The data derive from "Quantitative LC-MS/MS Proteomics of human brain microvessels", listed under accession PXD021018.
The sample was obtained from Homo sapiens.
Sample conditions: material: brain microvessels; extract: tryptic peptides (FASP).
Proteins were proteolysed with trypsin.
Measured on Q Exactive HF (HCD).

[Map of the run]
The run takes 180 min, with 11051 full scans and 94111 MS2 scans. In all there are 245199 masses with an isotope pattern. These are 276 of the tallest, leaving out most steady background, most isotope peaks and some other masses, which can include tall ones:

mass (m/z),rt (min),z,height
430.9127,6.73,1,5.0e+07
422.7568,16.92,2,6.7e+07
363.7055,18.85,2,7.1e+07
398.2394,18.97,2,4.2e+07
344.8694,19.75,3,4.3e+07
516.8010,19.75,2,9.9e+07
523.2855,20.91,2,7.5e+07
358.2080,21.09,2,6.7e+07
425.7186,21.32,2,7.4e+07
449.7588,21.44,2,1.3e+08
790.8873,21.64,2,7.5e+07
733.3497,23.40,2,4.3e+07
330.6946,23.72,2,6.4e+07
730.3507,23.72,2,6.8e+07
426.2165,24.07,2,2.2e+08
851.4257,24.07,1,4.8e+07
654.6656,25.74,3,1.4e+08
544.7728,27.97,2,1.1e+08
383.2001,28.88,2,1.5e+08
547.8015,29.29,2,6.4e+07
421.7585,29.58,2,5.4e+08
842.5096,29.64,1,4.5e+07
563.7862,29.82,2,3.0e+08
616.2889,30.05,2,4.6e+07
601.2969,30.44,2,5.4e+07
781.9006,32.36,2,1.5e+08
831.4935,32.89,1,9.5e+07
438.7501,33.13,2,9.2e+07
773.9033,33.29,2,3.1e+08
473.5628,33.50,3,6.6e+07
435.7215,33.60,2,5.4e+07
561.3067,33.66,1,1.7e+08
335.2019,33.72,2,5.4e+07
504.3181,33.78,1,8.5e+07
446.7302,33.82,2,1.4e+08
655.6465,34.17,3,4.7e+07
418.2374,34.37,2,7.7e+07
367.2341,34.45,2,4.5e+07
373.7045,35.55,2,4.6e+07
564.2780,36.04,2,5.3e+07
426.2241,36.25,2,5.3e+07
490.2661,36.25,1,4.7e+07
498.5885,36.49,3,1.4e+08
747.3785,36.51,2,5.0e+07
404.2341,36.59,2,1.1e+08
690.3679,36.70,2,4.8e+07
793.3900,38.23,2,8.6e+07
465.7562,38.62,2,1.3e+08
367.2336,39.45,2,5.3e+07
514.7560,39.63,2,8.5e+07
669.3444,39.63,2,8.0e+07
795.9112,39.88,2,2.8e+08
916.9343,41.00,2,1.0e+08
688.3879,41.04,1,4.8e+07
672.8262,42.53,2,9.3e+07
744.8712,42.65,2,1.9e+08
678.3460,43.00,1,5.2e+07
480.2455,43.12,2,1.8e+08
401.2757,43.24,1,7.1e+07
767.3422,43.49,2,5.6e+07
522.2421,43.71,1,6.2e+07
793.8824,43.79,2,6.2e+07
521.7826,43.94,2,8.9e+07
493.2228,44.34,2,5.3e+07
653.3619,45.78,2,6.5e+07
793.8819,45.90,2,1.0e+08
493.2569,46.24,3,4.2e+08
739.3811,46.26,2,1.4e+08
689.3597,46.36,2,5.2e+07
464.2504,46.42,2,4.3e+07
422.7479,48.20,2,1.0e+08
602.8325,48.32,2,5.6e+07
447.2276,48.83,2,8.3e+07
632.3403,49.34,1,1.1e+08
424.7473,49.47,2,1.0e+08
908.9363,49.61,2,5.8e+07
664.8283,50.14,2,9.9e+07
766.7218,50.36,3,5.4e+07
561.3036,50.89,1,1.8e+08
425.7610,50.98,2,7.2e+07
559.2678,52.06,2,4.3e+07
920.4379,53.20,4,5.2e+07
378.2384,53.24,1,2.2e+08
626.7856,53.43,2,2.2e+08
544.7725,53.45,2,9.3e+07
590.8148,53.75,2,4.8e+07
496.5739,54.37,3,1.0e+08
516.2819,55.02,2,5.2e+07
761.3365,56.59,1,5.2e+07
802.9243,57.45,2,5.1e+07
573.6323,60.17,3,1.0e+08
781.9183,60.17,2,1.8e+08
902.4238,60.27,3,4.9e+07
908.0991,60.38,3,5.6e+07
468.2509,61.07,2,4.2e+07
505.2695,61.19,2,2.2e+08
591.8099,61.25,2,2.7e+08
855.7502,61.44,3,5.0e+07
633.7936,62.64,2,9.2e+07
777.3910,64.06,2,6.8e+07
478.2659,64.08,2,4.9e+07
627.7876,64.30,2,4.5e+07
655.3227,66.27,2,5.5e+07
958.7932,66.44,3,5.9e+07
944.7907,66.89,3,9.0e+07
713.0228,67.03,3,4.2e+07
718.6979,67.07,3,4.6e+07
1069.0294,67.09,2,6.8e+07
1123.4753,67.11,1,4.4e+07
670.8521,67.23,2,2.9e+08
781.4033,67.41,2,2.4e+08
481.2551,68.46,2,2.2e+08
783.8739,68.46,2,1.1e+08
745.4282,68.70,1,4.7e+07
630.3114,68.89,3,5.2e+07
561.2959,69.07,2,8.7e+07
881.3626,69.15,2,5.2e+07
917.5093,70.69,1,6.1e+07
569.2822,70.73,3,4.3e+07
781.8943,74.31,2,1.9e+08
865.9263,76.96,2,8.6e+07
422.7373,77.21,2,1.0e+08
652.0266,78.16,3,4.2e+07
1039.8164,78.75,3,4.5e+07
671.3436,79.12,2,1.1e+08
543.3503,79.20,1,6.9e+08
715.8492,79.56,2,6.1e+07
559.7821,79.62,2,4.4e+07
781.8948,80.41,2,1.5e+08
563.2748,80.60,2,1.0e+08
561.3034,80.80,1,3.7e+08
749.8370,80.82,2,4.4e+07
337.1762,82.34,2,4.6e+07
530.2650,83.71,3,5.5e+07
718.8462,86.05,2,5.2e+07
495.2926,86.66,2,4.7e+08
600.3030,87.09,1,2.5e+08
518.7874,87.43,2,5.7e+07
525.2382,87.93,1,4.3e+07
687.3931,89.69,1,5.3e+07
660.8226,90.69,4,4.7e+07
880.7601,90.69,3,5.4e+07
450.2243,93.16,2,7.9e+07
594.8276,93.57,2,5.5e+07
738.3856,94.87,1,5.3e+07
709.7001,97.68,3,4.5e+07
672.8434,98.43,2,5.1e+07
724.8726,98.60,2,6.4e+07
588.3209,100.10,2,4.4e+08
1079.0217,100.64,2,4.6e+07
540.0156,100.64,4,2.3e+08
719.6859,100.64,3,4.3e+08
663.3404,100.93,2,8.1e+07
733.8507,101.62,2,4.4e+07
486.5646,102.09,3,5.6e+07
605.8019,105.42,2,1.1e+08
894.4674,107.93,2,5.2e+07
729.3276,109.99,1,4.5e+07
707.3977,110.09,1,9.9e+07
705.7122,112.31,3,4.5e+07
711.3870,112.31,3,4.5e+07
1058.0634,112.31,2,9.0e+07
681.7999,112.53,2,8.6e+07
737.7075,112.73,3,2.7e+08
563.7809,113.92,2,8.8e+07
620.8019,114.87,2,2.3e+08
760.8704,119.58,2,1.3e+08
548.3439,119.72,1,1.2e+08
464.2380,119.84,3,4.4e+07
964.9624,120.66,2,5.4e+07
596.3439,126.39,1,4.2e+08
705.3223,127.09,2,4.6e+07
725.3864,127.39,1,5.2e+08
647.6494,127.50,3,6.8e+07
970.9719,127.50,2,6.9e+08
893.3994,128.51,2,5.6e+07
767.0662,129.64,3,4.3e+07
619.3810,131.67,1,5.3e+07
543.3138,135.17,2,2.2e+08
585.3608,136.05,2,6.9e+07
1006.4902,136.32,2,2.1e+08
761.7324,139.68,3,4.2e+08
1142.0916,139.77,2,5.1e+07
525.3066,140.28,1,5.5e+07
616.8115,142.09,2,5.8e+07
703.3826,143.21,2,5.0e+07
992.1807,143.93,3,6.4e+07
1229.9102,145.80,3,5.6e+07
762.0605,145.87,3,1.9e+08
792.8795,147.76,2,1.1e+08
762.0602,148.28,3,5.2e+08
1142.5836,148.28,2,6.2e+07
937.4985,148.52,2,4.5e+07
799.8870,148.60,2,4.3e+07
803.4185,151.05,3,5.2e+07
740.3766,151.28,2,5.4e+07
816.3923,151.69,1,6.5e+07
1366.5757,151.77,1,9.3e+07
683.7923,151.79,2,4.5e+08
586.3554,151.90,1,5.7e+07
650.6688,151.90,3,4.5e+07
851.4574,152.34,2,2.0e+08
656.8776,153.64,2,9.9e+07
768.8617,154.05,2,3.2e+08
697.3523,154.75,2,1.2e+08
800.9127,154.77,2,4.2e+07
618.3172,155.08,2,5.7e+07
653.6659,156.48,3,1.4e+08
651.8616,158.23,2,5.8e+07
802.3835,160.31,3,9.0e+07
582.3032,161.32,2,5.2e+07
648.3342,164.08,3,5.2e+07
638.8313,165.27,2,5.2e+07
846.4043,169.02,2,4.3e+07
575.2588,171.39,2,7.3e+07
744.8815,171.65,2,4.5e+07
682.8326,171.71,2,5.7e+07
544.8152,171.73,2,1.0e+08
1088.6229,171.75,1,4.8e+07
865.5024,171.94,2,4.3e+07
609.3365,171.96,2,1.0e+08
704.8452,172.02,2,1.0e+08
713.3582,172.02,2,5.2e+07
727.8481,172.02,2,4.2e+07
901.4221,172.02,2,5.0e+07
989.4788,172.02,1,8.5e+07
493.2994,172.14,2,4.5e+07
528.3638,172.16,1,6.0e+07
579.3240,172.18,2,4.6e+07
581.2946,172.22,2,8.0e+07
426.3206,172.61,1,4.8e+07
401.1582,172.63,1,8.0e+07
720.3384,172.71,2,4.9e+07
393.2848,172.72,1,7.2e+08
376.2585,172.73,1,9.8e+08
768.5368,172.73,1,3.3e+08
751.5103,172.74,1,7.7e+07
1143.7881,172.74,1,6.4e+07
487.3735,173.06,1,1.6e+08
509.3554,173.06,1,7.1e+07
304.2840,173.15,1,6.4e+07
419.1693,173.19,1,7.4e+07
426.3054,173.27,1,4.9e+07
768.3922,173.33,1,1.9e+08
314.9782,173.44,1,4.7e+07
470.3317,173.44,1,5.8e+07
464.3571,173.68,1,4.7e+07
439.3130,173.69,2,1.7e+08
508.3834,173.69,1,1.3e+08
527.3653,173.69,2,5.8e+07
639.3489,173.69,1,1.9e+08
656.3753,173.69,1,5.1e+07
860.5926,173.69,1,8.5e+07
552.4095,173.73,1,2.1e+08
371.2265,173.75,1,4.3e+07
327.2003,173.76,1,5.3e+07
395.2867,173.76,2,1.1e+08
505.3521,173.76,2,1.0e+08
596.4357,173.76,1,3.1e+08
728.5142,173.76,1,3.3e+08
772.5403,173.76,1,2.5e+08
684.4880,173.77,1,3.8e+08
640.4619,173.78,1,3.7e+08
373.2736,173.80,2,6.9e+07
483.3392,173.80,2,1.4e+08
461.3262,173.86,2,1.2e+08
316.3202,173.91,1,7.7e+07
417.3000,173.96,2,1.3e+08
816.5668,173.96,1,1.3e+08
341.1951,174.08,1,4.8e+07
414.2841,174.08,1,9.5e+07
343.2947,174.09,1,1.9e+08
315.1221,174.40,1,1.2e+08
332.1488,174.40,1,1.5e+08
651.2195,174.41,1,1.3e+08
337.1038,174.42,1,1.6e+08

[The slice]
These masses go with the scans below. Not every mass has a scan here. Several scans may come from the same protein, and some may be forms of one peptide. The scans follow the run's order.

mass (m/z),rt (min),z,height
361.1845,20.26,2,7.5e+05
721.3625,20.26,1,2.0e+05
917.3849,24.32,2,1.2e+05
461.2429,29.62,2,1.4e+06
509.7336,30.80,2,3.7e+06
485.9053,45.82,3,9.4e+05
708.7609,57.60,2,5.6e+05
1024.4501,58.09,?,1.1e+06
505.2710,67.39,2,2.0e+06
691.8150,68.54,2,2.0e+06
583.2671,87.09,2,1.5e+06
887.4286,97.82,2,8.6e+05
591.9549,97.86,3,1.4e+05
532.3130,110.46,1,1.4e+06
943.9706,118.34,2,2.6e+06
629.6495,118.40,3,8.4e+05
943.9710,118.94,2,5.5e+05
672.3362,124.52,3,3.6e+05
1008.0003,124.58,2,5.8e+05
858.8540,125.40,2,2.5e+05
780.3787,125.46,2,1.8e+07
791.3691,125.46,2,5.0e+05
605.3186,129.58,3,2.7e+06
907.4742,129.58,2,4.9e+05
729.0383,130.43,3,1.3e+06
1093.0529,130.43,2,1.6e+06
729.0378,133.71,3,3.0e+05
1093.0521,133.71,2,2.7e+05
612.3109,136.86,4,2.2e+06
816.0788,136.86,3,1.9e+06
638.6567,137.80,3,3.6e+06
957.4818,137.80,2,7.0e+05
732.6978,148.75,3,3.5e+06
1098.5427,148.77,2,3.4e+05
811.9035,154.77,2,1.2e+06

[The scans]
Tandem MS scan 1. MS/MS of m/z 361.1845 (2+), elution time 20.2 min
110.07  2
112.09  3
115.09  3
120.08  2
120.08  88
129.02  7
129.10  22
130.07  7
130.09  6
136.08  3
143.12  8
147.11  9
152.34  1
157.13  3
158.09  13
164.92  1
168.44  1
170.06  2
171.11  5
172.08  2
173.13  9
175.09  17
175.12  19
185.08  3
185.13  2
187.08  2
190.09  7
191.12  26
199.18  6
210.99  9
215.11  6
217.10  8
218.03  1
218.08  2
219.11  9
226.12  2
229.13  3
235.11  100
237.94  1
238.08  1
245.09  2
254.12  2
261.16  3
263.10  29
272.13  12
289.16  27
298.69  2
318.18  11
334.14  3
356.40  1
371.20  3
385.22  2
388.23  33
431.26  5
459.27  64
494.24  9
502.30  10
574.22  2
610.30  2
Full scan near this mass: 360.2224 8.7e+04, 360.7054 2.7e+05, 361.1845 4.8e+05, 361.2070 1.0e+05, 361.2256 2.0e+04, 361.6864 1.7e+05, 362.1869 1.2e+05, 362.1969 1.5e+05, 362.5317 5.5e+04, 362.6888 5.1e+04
Peptide call: DFAVGGR
Certainty: 90%
Also possible: none
Protein: Laminin subunit gamma-1 (LAMC1, P11047)
What each peak is: y1 = 175.12, y3 = 289.16, y4 = 388.23, y5 = 459.27, b2 = 263.10, b3 = 334.14, y1-NH3 = 158.09, y2-NH3 = 215.11, y3-NH3 = 272.13, y4-NH3 = 371.20, b2-H2O = 245.09, a2 = 235.11, int. AV-CO = 143.12, int. AV = 171.11, int. FA-CO = 191.12, int. FA = 219.11, R-NH3 immonium = 112.09, F immonium = 120.08

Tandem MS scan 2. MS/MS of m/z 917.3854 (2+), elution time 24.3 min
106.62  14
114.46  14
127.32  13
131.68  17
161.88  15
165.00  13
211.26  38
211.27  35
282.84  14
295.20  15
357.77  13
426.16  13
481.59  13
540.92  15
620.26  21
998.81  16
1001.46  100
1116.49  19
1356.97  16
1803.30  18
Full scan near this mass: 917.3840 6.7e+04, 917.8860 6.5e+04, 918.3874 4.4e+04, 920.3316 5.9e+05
Peptide call: QC[Carbamidomethyl]SDNIDPNAVGNC[Carbamidomethyl]NR
Certainty: 60%
Also possible: other (40%)
Protein: Laminin subunit gamma-1 (LAMC1, P11047), if the peptide is right
What each peak is: y5 = 620.26, y9 = 1001.46, y10 = 1116.49

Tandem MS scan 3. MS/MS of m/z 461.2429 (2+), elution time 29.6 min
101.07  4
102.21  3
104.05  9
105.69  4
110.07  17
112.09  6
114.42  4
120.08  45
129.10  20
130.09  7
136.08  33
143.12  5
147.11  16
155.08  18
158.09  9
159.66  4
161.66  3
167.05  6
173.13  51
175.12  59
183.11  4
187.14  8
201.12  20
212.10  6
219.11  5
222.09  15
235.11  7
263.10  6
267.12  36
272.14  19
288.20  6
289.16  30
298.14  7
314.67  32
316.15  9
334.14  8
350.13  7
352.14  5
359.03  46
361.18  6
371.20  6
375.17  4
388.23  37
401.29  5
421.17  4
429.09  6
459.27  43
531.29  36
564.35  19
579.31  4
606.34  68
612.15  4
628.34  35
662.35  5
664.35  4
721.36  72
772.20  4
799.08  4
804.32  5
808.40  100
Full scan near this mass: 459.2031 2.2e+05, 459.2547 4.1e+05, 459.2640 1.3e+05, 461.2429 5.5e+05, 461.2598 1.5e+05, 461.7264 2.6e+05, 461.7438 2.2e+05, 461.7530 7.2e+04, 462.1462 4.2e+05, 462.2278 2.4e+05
Compared with scan 1, this peptide measures about 200.12 Da heavier. Shared peaks include scan 1's y1, y3, y4 and y5.
Peptide call: ISDFAVGGR
Certainty: 99%
Also possible: none
Protein: Laminin subunit gamma-1 (LAMC1, P11047)
What each peak is: y1 = 175.12, y3 = 289.16, y4 = 388.23, y5 = 459.27, y6 = 606.34, y7 = 721.36, y7++ = 361.18, y8 = 808.40, b2 = 201.12, b3 = 316.15, y1-NH3 = 158.09, y3-NH3 = 272.14, y4-NH3 = 371.20, b2-H2O = 183.11, b3-H2O = 298.14, a2 = 173.13, int. FA = 219.11, int. DF-CO = 235.11, int. DF = 263.10, int. DFA = 334.14, int. SDF = 350.13, int. SDFA = 421.17, R-NH3 immonium = 112.09, F immonium = 120.08

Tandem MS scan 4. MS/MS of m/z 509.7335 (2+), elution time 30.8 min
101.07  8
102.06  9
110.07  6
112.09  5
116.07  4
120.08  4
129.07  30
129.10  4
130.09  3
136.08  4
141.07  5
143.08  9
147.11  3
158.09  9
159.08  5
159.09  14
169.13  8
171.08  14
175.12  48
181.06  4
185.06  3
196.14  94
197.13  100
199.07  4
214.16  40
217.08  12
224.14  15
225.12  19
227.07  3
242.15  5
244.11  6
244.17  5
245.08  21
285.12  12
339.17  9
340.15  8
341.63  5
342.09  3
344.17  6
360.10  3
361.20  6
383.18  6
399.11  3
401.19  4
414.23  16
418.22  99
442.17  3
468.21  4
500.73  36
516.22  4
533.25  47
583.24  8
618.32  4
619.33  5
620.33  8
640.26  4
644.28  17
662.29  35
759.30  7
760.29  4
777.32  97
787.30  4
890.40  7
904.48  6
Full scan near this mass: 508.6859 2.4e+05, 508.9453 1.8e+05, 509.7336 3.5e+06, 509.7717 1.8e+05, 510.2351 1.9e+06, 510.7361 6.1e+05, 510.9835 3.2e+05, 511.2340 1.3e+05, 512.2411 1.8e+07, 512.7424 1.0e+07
Peptide call: QIDEDGWR
Certainty: 99%
Also possible: none
Protein: Laminin subunit gamma-1 (LAMC1, P11047)
What each peak is: y1 = 175.12, y2 = 361.20, y3 = 418.22, y4 = 533.25, y5 = 662.29, y6 = 777.32, y7 = 890.40, b2 = 242.15, y1-NH3 = 158.09, y2-NH3 = 344.17, y3-NH3 = 401.19, y4-NH3 = 516.22, y5-H2O = 644.28, y6-H2O = 759.30, y6-NH3 = 760.29, b2-H2O = 224.14, b2-NH3 = 225.12, b3-H2O = 339.17, b3-NH3 = 340.15, b4-H2O = 468.21, b5-H2O = 583.24, b6-H2O = 640.26, a1 = 101.07, a2 = 214.16, precursor-H2O++ = 500.73, int. DE-CO = 217.08, int. DE-H2O = 227.07, int. GW = 244.11, int. DE = 245.08, int. DED-H2O = 342.09, int. DED = 360.10, E immonium = 102.06, R-NH3 immonium = 112.09, W immonium = 159.09

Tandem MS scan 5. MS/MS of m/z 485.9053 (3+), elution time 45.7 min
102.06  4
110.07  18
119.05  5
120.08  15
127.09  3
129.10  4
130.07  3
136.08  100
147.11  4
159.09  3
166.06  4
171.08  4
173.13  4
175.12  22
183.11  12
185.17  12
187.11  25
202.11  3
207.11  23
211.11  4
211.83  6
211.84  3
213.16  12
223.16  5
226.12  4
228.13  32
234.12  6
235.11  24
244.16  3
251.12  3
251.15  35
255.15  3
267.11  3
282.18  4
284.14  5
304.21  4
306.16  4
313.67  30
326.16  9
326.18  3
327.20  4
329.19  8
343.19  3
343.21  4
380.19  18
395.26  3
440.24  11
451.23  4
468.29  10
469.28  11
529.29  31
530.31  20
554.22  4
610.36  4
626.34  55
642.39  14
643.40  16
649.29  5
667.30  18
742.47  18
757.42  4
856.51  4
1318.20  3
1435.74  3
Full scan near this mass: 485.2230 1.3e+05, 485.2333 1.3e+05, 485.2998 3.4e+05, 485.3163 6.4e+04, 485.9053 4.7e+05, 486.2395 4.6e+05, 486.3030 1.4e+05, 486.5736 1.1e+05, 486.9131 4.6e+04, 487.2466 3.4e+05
Peptide call: LHEATDYPWRPA
Certainty: 99%
Also possible: none
Protein: Laminin subunit gamma-1 (LAMC1, P11047)
What each peak is: y2 = 187.11, y3 = 343.21, y4 = 529.29, y5 = 626.34, y5++ = 313.67, b2 = 251.15, b3 = 380.19, b4 = 451.23, b4++ = 226.12, b6 = 667.30, y3-NH3 = 326.18, b6-H2O = 649.29, a2 = 223.16, int. HE = 267.11, int. PW = 284.14, int. WR = 343.19, int. PWR = 440.24, E immonium = 102.06, H immonium = 110.07, Y immonium = 136.08, W immonium = 159.09

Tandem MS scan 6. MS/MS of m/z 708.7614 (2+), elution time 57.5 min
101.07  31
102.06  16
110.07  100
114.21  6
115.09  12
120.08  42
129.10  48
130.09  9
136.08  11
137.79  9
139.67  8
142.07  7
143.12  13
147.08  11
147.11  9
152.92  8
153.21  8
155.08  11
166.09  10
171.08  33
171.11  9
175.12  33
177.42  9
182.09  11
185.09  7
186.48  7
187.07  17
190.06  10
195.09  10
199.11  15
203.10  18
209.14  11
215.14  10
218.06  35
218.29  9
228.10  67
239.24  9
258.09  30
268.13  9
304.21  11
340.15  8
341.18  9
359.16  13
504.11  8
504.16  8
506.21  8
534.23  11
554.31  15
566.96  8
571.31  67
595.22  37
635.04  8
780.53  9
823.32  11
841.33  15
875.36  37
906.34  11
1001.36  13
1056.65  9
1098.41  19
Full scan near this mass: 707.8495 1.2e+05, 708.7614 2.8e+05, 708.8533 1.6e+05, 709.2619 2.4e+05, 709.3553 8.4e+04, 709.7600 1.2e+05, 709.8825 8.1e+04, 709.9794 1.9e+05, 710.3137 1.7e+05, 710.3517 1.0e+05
Peptide call: GC[Carbamidomethyl]TPC[Carbamidomethyl]FC[Carbamidomethyl]FGHSS
Certainty: 80%
Also possible: other (20%)
Protein: Laminin subunit gamma-1 (LAMC1, P11047), if the peptide is right
What each peak is: y5 = 534.23, y7 = 841.33, y8 = 1001.36, y9 = 1098.41, b2 = 218.06, y7-H2O = 823.32, a2 = 190.06, int. TPC[Carbamidomethyl]F = 506.21, H immonium = 110.07, F immonium = 120.08

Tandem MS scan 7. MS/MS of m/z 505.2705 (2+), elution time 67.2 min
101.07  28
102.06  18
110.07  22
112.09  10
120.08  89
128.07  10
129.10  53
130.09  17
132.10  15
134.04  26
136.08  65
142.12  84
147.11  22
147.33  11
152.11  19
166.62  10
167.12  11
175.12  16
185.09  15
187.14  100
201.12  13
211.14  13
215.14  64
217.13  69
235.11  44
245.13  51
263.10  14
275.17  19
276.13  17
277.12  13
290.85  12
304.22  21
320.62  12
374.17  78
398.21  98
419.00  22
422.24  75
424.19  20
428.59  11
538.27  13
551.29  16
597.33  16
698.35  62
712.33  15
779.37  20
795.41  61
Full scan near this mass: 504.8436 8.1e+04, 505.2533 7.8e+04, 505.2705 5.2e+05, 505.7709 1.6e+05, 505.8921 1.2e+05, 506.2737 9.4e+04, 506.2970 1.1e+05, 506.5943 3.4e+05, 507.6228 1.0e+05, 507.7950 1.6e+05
Peptide call: LTPFEFQK
Certainty: 99%
Also possible: none
Protein: Laminin subunit gamma-1 (LAMC1, P11047)
What each peak is: y1 = 147.11, y2 = 275.17, y3 = 422.24, y4 = 551.29, y5 = 698.35, y6 = 795.41, y6++ = 398.21, b2 = 215.14, y1-H2O = 129.10, y1-NH3 = 130.09, a2 = 187.14, int. PF-CO = 217.13, int. PF = 245.13, int. FQ = 276.13, int. FE = 277.12, int. PFE = 374.17, int. FEF = 424.19, Q immonium = 101.07, E immonium = 102.06, F immonium = 120.08

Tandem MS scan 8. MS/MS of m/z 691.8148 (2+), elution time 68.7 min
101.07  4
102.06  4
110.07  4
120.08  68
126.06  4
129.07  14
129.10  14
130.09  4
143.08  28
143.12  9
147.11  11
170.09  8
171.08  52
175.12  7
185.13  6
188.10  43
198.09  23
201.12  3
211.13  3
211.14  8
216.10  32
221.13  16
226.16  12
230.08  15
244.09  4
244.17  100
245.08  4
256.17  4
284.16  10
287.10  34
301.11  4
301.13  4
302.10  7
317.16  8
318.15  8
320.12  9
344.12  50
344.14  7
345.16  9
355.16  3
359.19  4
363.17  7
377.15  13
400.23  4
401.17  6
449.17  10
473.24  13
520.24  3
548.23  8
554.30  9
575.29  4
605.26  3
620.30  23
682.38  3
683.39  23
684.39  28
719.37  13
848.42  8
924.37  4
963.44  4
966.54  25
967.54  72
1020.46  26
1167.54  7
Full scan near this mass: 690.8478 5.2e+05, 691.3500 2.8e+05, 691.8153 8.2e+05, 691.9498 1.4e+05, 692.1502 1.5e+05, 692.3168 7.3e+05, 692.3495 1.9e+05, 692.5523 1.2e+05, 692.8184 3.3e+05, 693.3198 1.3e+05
Peptide call: NTFGDEVFNDPK
Certainty: 99%
Also possible: none
Protein: Laminin subunit gamma-1 (LAMC1, P11047)
What each peak is: y1 = 147.11, y2 = 244.17, y3 = 359.19, y4 = 473.24, y5 = 620.30, y6 = 719.37, y7 = 848.42, y8 = 963.44, y9 = 1020.46, y10 = 1167.54, b2 = 216.10, b3 = 363.17, y1-H2O = 129.10, y1-NH3 = 130.09, y2-H2O = 226.16, b2-H2O = 198.09, b3-H2O = 345.16, a2 = 188.10, int. ND = 230.08, int. DE = 245.08, int. GDE = 302.10, int. FGD = 320.12, int. DEV = 344.14, int. FND = 377.15, int. GDEV = 401.17, int. FGDE = 449.17, E immonium = 102.06, F immonium = 120.08

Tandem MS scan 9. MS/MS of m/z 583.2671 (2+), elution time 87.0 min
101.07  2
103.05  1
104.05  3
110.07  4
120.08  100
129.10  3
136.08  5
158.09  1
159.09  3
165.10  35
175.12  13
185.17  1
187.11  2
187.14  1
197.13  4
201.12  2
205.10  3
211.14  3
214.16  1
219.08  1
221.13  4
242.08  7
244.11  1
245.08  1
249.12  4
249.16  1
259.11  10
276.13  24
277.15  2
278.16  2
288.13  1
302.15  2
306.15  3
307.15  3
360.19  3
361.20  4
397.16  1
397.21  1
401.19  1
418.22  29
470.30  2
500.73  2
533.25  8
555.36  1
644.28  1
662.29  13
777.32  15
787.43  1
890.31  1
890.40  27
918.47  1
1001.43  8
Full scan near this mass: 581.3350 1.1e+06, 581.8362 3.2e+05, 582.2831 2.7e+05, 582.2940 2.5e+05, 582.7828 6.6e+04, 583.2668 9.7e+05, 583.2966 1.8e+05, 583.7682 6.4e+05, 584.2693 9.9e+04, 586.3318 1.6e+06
Compared with scan 4, this peptide measures about 147.07 Da heavier. The peaks in common include that scan's y1, y2, y3, y4, y5, y6 and y7.
Peptide call: FQIDEDGWR
Certainty: 99%
Also possible: none
Protein: Laminin subunit gamma-1 (LAMC1, P11047)
What each peak is: y1 = 175.12, y2 = 361.20, y3 = 418.22, y4 = 533.25, y5 = 662.29, y6 = 777.32, y7 = 890.40, b2 = 276.13, y1-NH3 = 158.09, y3-NH3 = 401.19, y5-H2O = 644.28, y8-NH3 = 1001.43, y8-H2O++ = 500.73, b2-NH3 = 259.11, int. GW = 244.11, int. DE = 245.08, Q immonium = 101.07, F immonium = 120.08, W immonium = 159.09

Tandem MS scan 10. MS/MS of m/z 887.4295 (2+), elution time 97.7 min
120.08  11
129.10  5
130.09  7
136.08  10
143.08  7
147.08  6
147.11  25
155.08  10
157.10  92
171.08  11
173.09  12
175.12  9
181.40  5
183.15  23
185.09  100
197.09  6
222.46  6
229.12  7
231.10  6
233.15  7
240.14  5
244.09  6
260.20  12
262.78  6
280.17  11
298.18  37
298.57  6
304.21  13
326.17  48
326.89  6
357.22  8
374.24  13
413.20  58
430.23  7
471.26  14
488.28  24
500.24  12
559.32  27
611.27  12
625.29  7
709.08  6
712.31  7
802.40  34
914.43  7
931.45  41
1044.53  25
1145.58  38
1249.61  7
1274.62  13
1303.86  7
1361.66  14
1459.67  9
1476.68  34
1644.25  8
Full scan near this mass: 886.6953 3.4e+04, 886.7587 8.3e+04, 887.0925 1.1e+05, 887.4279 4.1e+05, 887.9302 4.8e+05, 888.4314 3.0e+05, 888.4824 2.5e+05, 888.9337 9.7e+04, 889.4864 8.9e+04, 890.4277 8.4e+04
Peptide call: SPLDSETLENEANNIK
Certainty: 99%
Also possible: none
Protein: Laminin subunit gamma-1 (LAMC1, P11047)
What each peak is: y1 = 147.11, y2 = 260.20, y3 = 374.24, y4 = 488.28, y5 = 559.32, y7 = 802.40, y8 = 931.45, y9 = 1044.53, y10 = 1145.58, y11 = 1274.62, y12 = 1361.66, y13 = 1476.68, b2 = 185.09, b3 = 298.18, b4 = 413.20, b5 = 500.24, y1-H2O = 129.10, y1-NH3 = 130.09, y3-NH3 = 357.22, y4-NH3 = 471.26, y13-NH3 = 1459.67, b3-H2O = 280.17, b6-H2O = 611.27, b7-H2O = 712.31, a2 = 157.10, int. LD = 229.12, int. ET = 231.10, int. EN = 244.09, int. PLD = 326.17

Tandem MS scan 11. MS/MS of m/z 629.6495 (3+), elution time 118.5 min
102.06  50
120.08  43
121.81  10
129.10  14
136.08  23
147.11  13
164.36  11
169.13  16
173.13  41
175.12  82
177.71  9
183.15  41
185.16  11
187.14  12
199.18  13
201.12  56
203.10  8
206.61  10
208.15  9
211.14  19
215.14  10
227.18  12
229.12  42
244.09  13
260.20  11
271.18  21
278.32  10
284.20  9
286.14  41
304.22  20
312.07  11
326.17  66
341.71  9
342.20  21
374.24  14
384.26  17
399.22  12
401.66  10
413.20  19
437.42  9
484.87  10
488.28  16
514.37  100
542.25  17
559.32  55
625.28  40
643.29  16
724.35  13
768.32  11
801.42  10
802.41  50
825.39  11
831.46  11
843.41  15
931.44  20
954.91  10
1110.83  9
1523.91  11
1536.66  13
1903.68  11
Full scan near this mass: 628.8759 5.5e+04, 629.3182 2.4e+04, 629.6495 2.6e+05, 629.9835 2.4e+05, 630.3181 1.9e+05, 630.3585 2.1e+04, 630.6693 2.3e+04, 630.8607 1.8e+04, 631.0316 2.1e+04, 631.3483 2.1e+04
Against scan 10, this peptide measures about 113.08 Da heavier. The peaks in common include scan 10's y1, y2, y3, y4, y5, y7 and y8.
Peptide call: LSPLDSETLENEANNIK
Certainty: 99%
Also possible: none
Protein: Laminin subunit gamma-1 (LAMC1, P11047)
What each peak is: y1 = 147.11, y2 = 260.20, y3 = 374.24, y4 = 488.28, y5 = 559.32, y7 = 802.41, y8 = 931.44, b2 = 201.12, b8 = 843.41, y1-H2O = 129.10, b7-H2O = 724.35, b8-H2O = 825.39, a2 = 173.13, int. PLD = 326.17, int. SPLD = 413.20, int. PLDSE = 542.25, int. PLDSET = 643.29, E immonium = 102.06

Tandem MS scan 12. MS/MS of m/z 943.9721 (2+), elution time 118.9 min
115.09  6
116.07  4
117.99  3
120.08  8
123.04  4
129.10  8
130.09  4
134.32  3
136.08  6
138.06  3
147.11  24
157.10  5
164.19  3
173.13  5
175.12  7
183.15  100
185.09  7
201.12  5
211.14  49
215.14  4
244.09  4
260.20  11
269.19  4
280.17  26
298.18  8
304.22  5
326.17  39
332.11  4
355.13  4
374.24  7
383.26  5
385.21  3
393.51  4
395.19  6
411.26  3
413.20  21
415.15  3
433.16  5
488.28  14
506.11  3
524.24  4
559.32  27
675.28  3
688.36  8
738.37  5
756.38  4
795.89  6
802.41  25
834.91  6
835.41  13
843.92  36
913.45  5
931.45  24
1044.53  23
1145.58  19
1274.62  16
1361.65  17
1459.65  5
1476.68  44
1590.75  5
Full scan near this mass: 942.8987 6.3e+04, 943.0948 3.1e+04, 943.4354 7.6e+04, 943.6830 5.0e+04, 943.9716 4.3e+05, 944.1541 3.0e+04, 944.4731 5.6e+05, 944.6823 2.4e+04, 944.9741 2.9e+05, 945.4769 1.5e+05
The same neutral mass as scan 11, at another charge and at about the same time. The peaks in common include that scan's b2, y1, y2, y3, y4, y5, y7 and y8.
Peptide call: LSPLDSETLENEANNIK
Certainty: 99%
Also possible: none
Protein: Laminin subunit gamma-1 (LAMC1, P11047)
What each peak is: y1 = 147.11, y2 = 260.20, y3 = 374.24, y4 = 488.28, y5 = 559.32, y6 = 688.36, y7 = 802.41, y8 = 931.45, y9 = 1044.53, y10 = 1145.58, y11 = 1274.62, y12 = 1361.65, y13 = 1476.68, y15++ = 843.92, b2 = 201.12, b3 = 298.18, b4 = 411.26, y1-H2O = 129.10, y1-NH3 = 130.09, y8-H2O = 913.45, y13-NH3 = 1459.65, y15-H2O++ = 834.91, y15-NH3++ = 835.41, b3-H2O = 280.17, a2 = 173.13, a4 = 383.26, int. SP-CO = 157.10, int. PL-CO = 183.15, int. SP = 185.09, int. PL = 211.14, int. TL = 215.14, int. EN = 244.09, int. PLD = 326.17, int. DSE = 332.11, int. SPLD = 413.20, int. DSET = 433.16

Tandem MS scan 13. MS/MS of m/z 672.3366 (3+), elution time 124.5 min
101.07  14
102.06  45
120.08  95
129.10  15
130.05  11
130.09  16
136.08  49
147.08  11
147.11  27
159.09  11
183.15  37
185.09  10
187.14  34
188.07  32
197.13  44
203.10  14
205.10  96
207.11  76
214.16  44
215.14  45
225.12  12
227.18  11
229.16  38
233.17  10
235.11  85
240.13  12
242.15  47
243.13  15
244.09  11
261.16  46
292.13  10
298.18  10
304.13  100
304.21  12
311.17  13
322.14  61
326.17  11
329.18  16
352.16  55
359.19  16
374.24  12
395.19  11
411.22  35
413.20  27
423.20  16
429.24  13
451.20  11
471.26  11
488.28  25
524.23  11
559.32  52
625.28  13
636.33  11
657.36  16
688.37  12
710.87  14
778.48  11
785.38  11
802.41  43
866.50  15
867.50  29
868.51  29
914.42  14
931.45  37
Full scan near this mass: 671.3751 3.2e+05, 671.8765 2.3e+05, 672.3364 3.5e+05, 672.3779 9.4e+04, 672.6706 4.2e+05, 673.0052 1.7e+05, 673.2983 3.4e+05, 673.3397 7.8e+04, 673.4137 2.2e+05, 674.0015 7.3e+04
Relative to scan 12, the neutral mass is about 128.06 Da heavier. Shared peaks include that scan's y1, y3, y4, y5, y6, y7 and y8. Shifted by that mass: that scan's b2 to 329.18 (b3 here).
Peptide call: QLSPLDSETLENEANNIK
Certainty: 99%
Also possible: none
Protein: Laminin subunit gamma-1 (LAMC1, P11047)
What each peak is: y1 = 147.11, y3 = 374.24, y4 = 488.28, y5 = 559.32, y6 = 688.37, y7 = 802.41, y8 = 931.45, b2 = 242.15, b3 = 329.18, y1-H2O = 129.10, y1-NH3 = 130.09, y4-NH3 = 471.26, y7-NH3 = 785.38, y8-NH3 = 914.42, b2-NH3 = 225.12, b3-H2O = 311.17, b6-H2O = 636.33, a1 = 101.07, a2 = 214.16, int. LSP = 298.18, int. PLD = 326.17, int. SPLD = 413.20, E immonium = 102.06

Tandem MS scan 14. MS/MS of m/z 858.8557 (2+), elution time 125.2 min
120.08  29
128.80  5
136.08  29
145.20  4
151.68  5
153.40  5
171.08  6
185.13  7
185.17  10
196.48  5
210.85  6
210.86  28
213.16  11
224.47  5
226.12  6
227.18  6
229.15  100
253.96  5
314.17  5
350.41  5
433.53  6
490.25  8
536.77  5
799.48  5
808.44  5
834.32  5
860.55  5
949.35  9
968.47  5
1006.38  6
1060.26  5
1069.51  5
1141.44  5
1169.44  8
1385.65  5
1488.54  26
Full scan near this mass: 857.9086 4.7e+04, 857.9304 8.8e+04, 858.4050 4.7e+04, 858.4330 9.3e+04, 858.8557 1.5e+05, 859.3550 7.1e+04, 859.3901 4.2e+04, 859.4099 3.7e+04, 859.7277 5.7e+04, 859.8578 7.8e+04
Peptide call: RC[Carbamidomethyl]ELC[Carbamidomethyl]DDGYFGDPL
Certainty: 80%
Also possible: other (20%)
Protein: Laminin subunit gamma-1 (LAMC1, P11047), if the peptide is right
What each peak is: y2 = 229.15, b6 = 834.32, b7 = 949.35, b8 = 1006.38, b9 = 1169.44, b12 = 1488.54, a9 = 1141.44, F immonium = 120.08, Y immonium = 136.08

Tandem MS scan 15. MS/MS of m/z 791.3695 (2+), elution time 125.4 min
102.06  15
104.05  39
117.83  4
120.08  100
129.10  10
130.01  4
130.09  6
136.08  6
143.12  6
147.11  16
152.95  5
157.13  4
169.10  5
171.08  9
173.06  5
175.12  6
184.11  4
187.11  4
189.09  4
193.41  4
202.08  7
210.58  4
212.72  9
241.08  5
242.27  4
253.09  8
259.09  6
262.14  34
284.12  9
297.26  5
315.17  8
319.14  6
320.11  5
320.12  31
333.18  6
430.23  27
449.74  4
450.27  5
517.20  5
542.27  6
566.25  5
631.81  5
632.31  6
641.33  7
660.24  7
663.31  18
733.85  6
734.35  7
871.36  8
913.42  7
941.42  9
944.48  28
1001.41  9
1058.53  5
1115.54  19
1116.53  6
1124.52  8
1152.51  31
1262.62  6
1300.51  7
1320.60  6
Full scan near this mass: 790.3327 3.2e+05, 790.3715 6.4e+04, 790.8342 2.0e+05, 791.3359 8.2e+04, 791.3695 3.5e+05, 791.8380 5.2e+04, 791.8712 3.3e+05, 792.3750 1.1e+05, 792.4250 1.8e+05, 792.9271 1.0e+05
Peptide call: unknown

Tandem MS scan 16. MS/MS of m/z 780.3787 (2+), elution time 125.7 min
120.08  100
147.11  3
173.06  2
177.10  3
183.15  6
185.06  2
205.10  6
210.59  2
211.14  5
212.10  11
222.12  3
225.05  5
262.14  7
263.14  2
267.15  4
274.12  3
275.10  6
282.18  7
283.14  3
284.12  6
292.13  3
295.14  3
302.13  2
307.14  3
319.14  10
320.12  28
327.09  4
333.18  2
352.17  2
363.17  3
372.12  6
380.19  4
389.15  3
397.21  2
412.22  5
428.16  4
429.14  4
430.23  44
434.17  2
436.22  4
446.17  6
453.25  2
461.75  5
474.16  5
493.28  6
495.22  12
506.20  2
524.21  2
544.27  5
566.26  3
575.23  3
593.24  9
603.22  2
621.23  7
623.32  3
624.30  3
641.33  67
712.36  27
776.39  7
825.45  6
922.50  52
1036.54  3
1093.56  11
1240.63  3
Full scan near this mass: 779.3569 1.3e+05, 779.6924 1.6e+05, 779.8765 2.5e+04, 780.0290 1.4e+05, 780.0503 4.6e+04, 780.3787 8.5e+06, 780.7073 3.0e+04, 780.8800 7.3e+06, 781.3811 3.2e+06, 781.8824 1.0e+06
Peptide call: DGFFGNPLAPNPADK
Certainty: 99%
Also possible: none
Protein: Laminin subunit gamma-1 (LAMC1, P11047)
What each peak is: y1 = 147.11, y2 = 262.14, y3 = 333.18, y4 = 430.23, y5 = 544.27, y6 = 641.33, y7 = 712.36, y8 = 825.45, y9 = 922.50, y9++ = 461.75, y10 = 1036.54, y11 = 1093.56, y12 = 1240.63, b2 = 173.06, b3 = 320.12, b5 = 524.21, y4-H2O = 412.22, y6-H2O = 623.32, y6-NH3 = 624.30, b5-H2O = 506.20, b6-NH3 = 621.23, a3 = 292.13, int. GF-CO = 177.10, int. PL-CO = 183.15, int. GF = 205.10, int. PL = 211.14, int. NP = 212.10, int. FF-CO = 267.15, int. PLA = 282.18, int. APN = 283.14, int. PAD = 284.12, int. FF = 295.14, int. FGN = 319.14, int. GFF = 352.17, int. APNP = 380.19, int. PLAPN = 493.28, int. PNPAD = 495.22, F immonium = 120.08

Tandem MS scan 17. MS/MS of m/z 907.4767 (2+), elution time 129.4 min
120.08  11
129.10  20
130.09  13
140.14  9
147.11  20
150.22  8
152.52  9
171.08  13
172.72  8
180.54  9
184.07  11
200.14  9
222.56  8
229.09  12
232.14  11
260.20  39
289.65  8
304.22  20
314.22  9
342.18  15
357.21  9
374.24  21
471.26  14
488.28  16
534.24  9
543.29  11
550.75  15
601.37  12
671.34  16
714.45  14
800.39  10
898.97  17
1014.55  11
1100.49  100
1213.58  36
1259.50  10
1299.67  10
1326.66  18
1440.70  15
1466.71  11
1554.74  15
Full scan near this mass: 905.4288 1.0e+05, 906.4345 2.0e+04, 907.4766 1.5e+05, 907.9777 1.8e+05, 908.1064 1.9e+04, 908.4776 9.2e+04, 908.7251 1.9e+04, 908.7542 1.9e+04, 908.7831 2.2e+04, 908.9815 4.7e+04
Peptide call: GRDTLQEANDILNNLK
Certainty: 99%
Also possible: none
Protein: Laminin subunit gamma-1 (LAMC1, P11047)
What each peak is: y1 = 147.11, y2 = 260.20, y3 = 374.24, y4 = 488.28, y5 = 601.37, y6 = 714.45, y9 = 1014.55, b5 = 543.29, b6 = 671.34, b7 = 800.39, b10 = 1100.49, b10++ = 550.75, b11 = 1213.58, b12 = 1326.66, b13 = 1440.70, b14 = 1554.74, y1-H2O = 129.10, y1-NH3 = 130.09, y3-NH3 = 357.21, y4-NH3 = 471.26, precursor-NH3++ = 898.97, int. NN = 229.09, int. LNN = 342.18

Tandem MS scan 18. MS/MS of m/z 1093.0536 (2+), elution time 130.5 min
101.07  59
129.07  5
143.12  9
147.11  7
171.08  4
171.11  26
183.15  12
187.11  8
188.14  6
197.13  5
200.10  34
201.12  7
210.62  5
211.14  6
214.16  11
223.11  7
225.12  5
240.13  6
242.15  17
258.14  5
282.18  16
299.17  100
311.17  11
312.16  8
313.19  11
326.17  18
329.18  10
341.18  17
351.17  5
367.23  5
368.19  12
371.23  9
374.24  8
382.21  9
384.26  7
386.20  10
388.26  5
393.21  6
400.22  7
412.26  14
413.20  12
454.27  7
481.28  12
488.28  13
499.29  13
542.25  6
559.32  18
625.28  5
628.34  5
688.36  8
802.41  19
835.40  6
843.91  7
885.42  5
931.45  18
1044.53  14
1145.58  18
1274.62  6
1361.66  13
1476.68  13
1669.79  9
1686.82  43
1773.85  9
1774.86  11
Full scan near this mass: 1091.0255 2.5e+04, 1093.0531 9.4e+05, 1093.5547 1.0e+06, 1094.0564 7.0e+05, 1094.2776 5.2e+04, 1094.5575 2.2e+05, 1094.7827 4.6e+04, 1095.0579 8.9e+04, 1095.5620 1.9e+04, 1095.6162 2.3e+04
Compared with scan 13, the neutral mass is about 170.10 Da heavier. Shared peaks include that scan's y1, y3, y4, y5, y6, y7 and y8. Moved by the same mass: scan 13's b2 to 412.26 (b4 here), b3 to 499.29 (b5 here).
Peptide call: VAQLSPLDSETLENEANNIK
Certainty: 99%
Also possible: none
Protein: Laminin subunit gamma-1 (LAMC1, P11047)
What each peak is: y1 = 147.11, y3 = 374.24, y4 = 488.28, y5 = 559.32, y6 = 688.36, y7 = 802.41, y8 = 931.45, y9 = 1044.53, y10 = 1145.58, y11 = 1274.62, y12 = 1361.66, y13 = 1476.68, y15 = 1686.82, y15++ = 843.91, y16 = 1773.85, b2 = 171.11, b3 = 299.17, b4 = 412.26, b5 = 499.29, y15-NH3 = 1669.79, y15-NH3++ = 835.40, b5-H2O = 481.28, a2 = 143.12, a4 = 384.26, int. PL-CO = 183.15, int. AQ = 200.10, int. LS = 201.12, int. PL = 211.14, int. QL-CO = 214.16, int. QL = 242.15, int. QLS-H2O = 311.17, int. AQL = 313.19, int. PLD = 326.17, int. QLS = 329.18, int. AQLS = 400.22, int. SPLD = 413.20, int. PLDSE = 542.25, Q immonium = 101.07, y16 isotope = 1774.86

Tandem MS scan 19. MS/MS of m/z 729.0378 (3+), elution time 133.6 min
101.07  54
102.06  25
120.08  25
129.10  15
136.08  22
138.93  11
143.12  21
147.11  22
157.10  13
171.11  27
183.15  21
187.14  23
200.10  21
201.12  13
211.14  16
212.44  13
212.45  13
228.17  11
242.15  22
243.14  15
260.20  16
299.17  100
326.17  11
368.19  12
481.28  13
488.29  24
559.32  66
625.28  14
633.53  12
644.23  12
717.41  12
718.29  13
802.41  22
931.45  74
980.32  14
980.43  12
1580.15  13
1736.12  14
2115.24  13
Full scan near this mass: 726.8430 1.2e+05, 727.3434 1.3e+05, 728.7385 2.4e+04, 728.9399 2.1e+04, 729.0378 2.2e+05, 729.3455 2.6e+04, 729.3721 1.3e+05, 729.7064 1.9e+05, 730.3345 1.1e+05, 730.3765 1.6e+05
The same neutral mass as scan 18, in a different charge state, but 3 min later. Shared peaks include scan 18's b2, b3, y1, y4, y5, y7 and y8.
Peptide call: VAQLSPLDSETLENEANNIK
Certainty: 90%
Also possible: none
Protein: Laminin subunit gamma-1 (LAMC1, P11047)
What each peak is: y1 = 147.11, y2 = 260.20, y4 = 488.29, y5 = 559.32, y7 = 802.41, y8 = 931.45, b2 = 171.11, b3 = 299.17, y1-H2O = 129.10, b5-H2O = 481.28, a2 = 143.12, int. PL-CO = 183.15, int. AQ = 200.10, int. LS = 201.12, int. PL = 211.14, int. QL = 242.15, int. LE = 243.14, int. PLD = 326.17, Q immonium = 101.07, E immonium = 102.06

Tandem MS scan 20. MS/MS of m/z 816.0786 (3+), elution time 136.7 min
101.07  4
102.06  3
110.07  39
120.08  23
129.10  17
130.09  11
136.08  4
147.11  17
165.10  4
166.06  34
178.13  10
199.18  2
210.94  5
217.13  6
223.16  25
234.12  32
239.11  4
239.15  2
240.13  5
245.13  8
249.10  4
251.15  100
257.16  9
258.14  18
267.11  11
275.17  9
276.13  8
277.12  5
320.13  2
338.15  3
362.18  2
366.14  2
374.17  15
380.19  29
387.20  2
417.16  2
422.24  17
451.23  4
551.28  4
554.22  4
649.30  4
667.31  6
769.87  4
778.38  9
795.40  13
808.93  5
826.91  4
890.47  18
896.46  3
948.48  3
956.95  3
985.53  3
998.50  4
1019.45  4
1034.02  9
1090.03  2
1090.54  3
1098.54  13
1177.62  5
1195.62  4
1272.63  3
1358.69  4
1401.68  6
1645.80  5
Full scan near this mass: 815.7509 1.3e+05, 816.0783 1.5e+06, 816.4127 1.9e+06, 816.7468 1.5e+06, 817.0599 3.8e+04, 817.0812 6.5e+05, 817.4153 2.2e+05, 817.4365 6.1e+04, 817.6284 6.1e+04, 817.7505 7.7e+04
Against scan 5, the neutral mass is about 990.52 Da heavier. Shared peaks include scan 5's b2, b3, b4 and b6. Moved by the same mass, divided by the ion's charge: scan 5's y2 to 1177.62 (y10 here), y5++ to 808.93 (y13++ here).
Peptide call: LHEATDYPWRPALTPFEFQK
Certainty: 99%
Also possible: none
Protein: Laminin subunit gamma-1 (LAMC1, P11047)
What each peak is: y1 = 147.11, y2 = 275.17, y3 = 422.24, y4 = 551.28, y6 = 795.40, y7 = 896.46, y10 = 1177.62, y13++ = 808.93, y14++ = 890.47, y16++ = 998.50, y17++ = 1034.02, y18++ = 1098.54, b2 = 251.15, b3 = 380.19, b4 = 451.23, b6 = 667.31, b16++ = 948.48, y1-H2O = 129.10, y1-NH3 = 130.09, y2-H2O = 257.16, y2-NH3 = 258.14, y6-NH3 = 778.38, y18-NH3++ = 1090.03, b3-H2O = 362.18, b6-H2O = 649.30, a2 = 223.16, int. PF-CO = 217.13, int. HE-CO = 239.11, int. PF = 245.13, int. HE-H2O = 249.10, int. HE = 267.11, int. FQ = 276.13, int. FE = 277.12, int. HEA-H2O = 320.13, int. HEA = 338.15, int. PFE = 374.17, int. EATD = 417.16, Q immonium = 101.07, E immonium = 102.06, H immonium = 110.07, F immonium = 120.08, Y immonium = 136.08, y18-NH3++ isotope = 1090.54

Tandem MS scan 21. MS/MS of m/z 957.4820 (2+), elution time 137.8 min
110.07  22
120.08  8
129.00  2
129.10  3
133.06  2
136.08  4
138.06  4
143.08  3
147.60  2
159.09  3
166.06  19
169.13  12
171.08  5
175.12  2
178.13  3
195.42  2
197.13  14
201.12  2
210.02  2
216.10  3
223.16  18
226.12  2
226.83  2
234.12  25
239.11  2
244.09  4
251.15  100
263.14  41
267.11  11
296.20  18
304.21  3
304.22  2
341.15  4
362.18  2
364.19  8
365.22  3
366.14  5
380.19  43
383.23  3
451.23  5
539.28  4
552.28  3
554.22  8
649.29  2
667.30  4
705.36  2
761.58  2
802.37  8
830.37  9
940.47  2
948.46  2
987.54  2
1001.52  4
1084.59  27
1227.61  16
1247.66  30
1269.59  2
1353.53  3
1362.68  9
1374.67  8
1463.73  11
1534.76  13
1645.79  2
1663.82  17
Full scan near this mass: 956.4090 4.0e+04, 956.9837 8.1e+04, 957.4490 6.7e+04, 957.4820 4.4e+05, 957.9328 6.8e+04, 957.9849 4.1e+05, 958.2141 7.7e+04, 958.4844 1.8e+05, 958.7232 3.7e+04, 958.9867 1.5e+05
Compared with scan 5, the neutral mass is about 458.26 Da heavier. The peaks in common include scan 5's b2, b3, b4 and b6. Moved by the same mass: that scan's y4 to 987.54 (y8 here), y5 to 1084.59 (y9 here).
Peptide call: LHEATDYPWRPALTPF
Certainty: 99%
Also possible: none
Protein: Laminin subunit gamma-1 (LAMC1, P11047)
What each peak is: y2 = 263.14, y3 = 364.19, y8 = 987.54, y9 = 1084.59, y10 = 1247.66, y11 = 1362.68, y12 = 1463.73, y13 = 1534.76, y14 = 1663.82, b2 = 251.15, b3 = 380.19, b4 = 451.23, b5 = 552.28, b6 = 667.30, b7 = 830.37, y14-H2O = 1645.79, b3-H2O = 362.18, b6-H2O = 649.29, a2 = 223.16, a7 = 802.37, int. HE-CO = 239.11, int. HE = 267.11, int. PALT = 383.23, H immonium = 110.07, F immonium = 120.08, Y immonium = 136.08, W immonium = 159.09

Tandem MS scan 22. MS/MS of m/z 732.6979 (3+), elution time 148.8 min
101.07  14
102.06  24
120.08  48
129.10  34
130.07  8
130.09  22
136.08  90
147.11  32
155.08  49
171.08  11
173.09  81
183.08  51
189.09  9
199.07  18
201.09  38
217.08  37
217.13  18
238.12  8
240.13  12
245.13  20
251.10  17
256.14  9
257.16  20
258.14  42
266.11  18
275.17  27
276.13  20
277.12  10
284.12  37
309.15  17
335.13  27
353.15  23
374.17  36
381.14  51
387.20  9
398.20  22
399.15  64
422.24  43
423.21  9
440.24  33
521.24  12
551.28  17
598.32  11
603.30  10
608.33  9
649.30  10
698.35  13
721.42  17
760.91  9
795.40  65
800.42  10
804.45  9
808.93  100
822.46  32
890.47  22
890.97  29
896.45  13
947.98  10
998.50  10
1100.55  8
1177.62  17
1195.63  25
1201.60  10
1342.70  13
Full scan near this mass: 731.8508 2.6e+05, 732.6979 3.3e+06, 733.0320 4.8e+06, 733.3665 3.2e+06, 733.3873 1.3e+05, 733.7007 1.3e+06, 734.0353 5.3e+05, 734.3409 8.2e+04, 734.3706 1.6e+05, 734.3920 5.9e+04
Compared with scan 20, the neutral mass is about 250.14 Da lighter. Recurring here: that scan's y3, y4, y6, y7, y10, y13++, y14++ and y16++. Shifted by that mass: that scan's b4 to 201.09 (b2 here).
Peptide call: EATDYPWRPALTPFEFQK
Certainty: 99%
Also possible: none
Protein: Laminin subunit gamma-1 (LAMC1, P11047)
What each peak is: y1 = 147.11, y2 = 275.17, y3 = 422.24, y4 = 551.28, y5 = 698.35, y6 = 795.40, y6++ = 398.20, y7 = 896.45, y10 = 1177.62, y13++ = 808.93, y14++ = 890.47, y15++ = 947.98, y16++ = 998.50, b2 = 201.09, y1-H2O = 129.10, y1-NH3 = 130.09, y2-H2O = 257.16, y2-NH3 = 258.14, y13-NH3++ = 800.42, b2-H2O = 183.08, b3-H2O = 284.12, b4-H2O = 399.15, a1 = 102.06, a2 = 173.09, int. TD-CO = 189.09, int. TD-H2O = 199.07, int. TD = 217.08, int. PF-CO = 217.13, int. PF = 245.13, int. FQ = 276.13, int. FE = 277.12, int. PFE = 374.17, int. PWR = 440.24, int. PFEF = 521.24, int. YPWR = 603.30, int. PWRPA = 608.33, int. PFEFQ = 649.30, int. PWRPAL = 721.42, Q immonium = 101.07, F immonium = 120.08, Y immonium = 136.08, y14++ isotope = 890.97

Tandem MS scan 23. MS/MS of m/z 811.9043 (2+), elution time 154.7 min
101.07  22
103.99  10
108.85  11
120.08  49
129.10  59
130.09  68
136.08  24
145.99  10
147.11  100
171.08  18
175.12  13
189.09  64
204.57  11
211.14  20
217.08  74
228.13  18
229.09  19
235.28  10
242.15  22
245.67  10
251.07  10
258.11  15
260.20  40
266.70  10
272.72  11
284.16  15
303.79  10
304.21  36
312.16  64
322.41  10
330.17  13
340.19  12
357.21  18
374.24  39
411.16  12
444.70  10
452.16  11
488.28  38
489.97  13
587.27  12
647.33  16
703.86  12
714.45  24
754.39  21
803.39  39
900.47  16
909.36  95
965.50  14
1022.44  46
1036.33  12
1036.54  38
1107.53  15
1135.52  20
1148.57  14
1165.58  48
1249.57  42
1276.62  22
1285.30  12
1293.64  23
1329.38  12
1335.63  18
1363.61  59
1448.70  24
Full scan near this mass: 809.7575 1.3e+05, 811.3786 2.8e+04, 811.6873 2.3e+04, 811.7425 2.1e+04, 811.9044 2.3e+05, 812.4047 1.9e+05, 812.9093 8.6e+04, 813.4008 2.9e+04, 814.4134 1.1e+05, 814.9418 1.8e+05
Relative to scan 17, this peptide measures about 191.14 Da lighter. Recurring here: that scan's y1, y2, y3, y4 and y6. Shifted by that mass: that scan's b10 to 909.36 (b8 here), b11 to 1022.44 (b9 here), b12 to 1135.52 (b10 here), b13 to 1249.57 (b11 here), b14 to 1363.61 (b12 here).
Peptide call: DTLQEANDILNNLK and a sodium ion in place of a proton (+21.982 Da), position not fixed by the fragments
Certainty: 90%
Also possible: none
Protein: Laminin subunit gamma-1 (LAMC1, P11047)
What each peak is: y1 = 147.11, y2 = 260.20, y3 = 374.24, y4 = 488.28, y6 = 714.45, y8 = 965.50, y9 = 1036.54, y10 = 1165.58, y11 = 1293.64, y11++ = 647.33, y12++ = 703.86, y13++ = 754.39, b2 = 217.08, b3 = 330.17, b5 = 587.27, b8 = 909.36, b9 = 1022.44, b10 = 1135.52, b11 = 1249.57, b12 = 1363.61, y1-H2O = 129.10, y1-NH3 = 130.09, y3-NH3 = 357.21, y10-NH3 = 1148.57, y11-NH3 = 1276.62, b3-H2O = 312.16, a2 = 189.09, a10 = 1107.53, precursor-NH3++ = 803.39, int. LN = 228.13, int. NN = 229.09, int. LQ = 242.15, int. QE = 258.11, Q immonium = 101.07

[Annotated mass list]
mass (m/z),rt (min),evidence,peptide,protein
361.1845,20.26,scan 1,DFAVGGR,LAMC1
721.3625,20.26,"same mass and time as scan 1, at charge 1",DFAVGGR,LAMC1
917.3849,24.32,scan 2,QC[Carbamidomethyl]SDNIDPNAVGNC[Carbamidomethyl]NR (uncertain),"LAMC1, if the peptide is right"
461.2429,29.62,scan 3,ISDFAVGGR,LAMC1
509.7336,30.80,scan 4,QIDEDGWR,LAMC1
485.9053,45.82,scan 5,LHEATDYPWRPA,LAMC1
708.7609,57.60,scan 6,GC[Carbamidomethyl]TPC[Carbamidomethyl]FC[Carbamidomethyl]FGHSS (uncertain),"LAMC1, if the peptide is right"
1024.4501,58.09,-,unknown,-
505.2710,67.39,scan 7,LTPFEFQK,LAMC1
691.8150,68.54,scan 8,NTFGDEVFNDPK,LAMC1
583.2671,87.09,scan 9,FQIDEDGWR,LAMC1
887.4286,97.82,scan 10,SPLDSETLENEANNIK,LAMC1
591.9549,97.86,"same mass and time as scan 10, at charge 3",SPLDSETLENEANNIK,LAMC1
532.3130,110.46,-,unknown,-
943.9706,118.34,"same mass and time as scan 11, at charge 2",LSPLDSETLENEANNIK,LAMC1
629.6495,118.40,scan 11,LSPLDSETLENEANNIK,LAMC1
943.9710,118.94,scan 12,LSPLDSETLENEANNIK,LAMC1
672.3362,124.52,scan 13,QLSPLDSETLENEANNIK,LAMC1
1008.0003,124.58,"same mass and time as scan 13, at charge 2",QLSPLDSETLENEANNIK,LAMC1
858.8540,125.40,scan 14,RC[Carbamidomethyl]ELC[Carbamidomethyl]DDGYFGDPL (uncertain),"LAMC1, if the peptide is right"
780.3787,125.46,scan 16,DGFFGNPLAPNPADK,LAMC1
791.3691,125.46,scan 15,unknown,-
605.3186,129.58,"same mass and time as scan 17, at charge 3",GRDTLQEANDILNNLK,LAMC1
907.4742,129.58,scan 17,GRDTLQEANDILNNLK,LAMC1
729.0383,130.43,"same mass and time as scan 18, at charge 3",VAQLSPLDSETLENEANNIK,LAMC1
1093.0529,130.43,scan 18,VAQLSPLDSETLENEANNIK,LAMC1
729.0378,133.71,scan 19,VAQLSPLDSETLENEANNIK,LAMC1
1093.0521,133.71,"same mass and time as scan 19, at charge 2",VAQLSPLDSETLENEANNIK,LAMC1
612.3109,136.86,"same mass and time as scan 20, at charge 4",LHEATDYPWRPALTPFEFQK,LAMC1
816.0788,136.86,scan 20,LHEATDYPWRPALTPFEFQK,LAMC1
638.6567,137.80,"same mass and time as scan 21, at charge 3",LHEATDYPWRPALTPF,LAMC1
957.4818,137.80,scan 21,LHEATDYPWRPALTPF,LAMC1
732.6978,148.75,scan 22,EATDYPWRPALTPFEFQK,LAMC1
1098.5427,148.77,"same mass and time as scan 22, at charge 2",EATDYPWRPALTPFEFQK,LAMC1
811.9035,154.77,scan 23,"DTLQEANDILNNLK and a sodium ion in place of a proton (+21.982 Da), position not fixed by the fragments",LAMC1

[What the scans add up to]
- Scans 1, 3, 4, 5, 7, 8, 9, 10, 11, 12, 13, 16, 17, 18, 19, 20, 21, 22 and 23: 17 peptides of Laminin subunit gamma-1 (LAMC1, P11047). These scans cover residues 257-268, 277-285, 519-527, 627-646, 866-880, 1271-1290 and 1356-1371 of its 1609 residues. Scans 2, 6 and 14 may belong here too.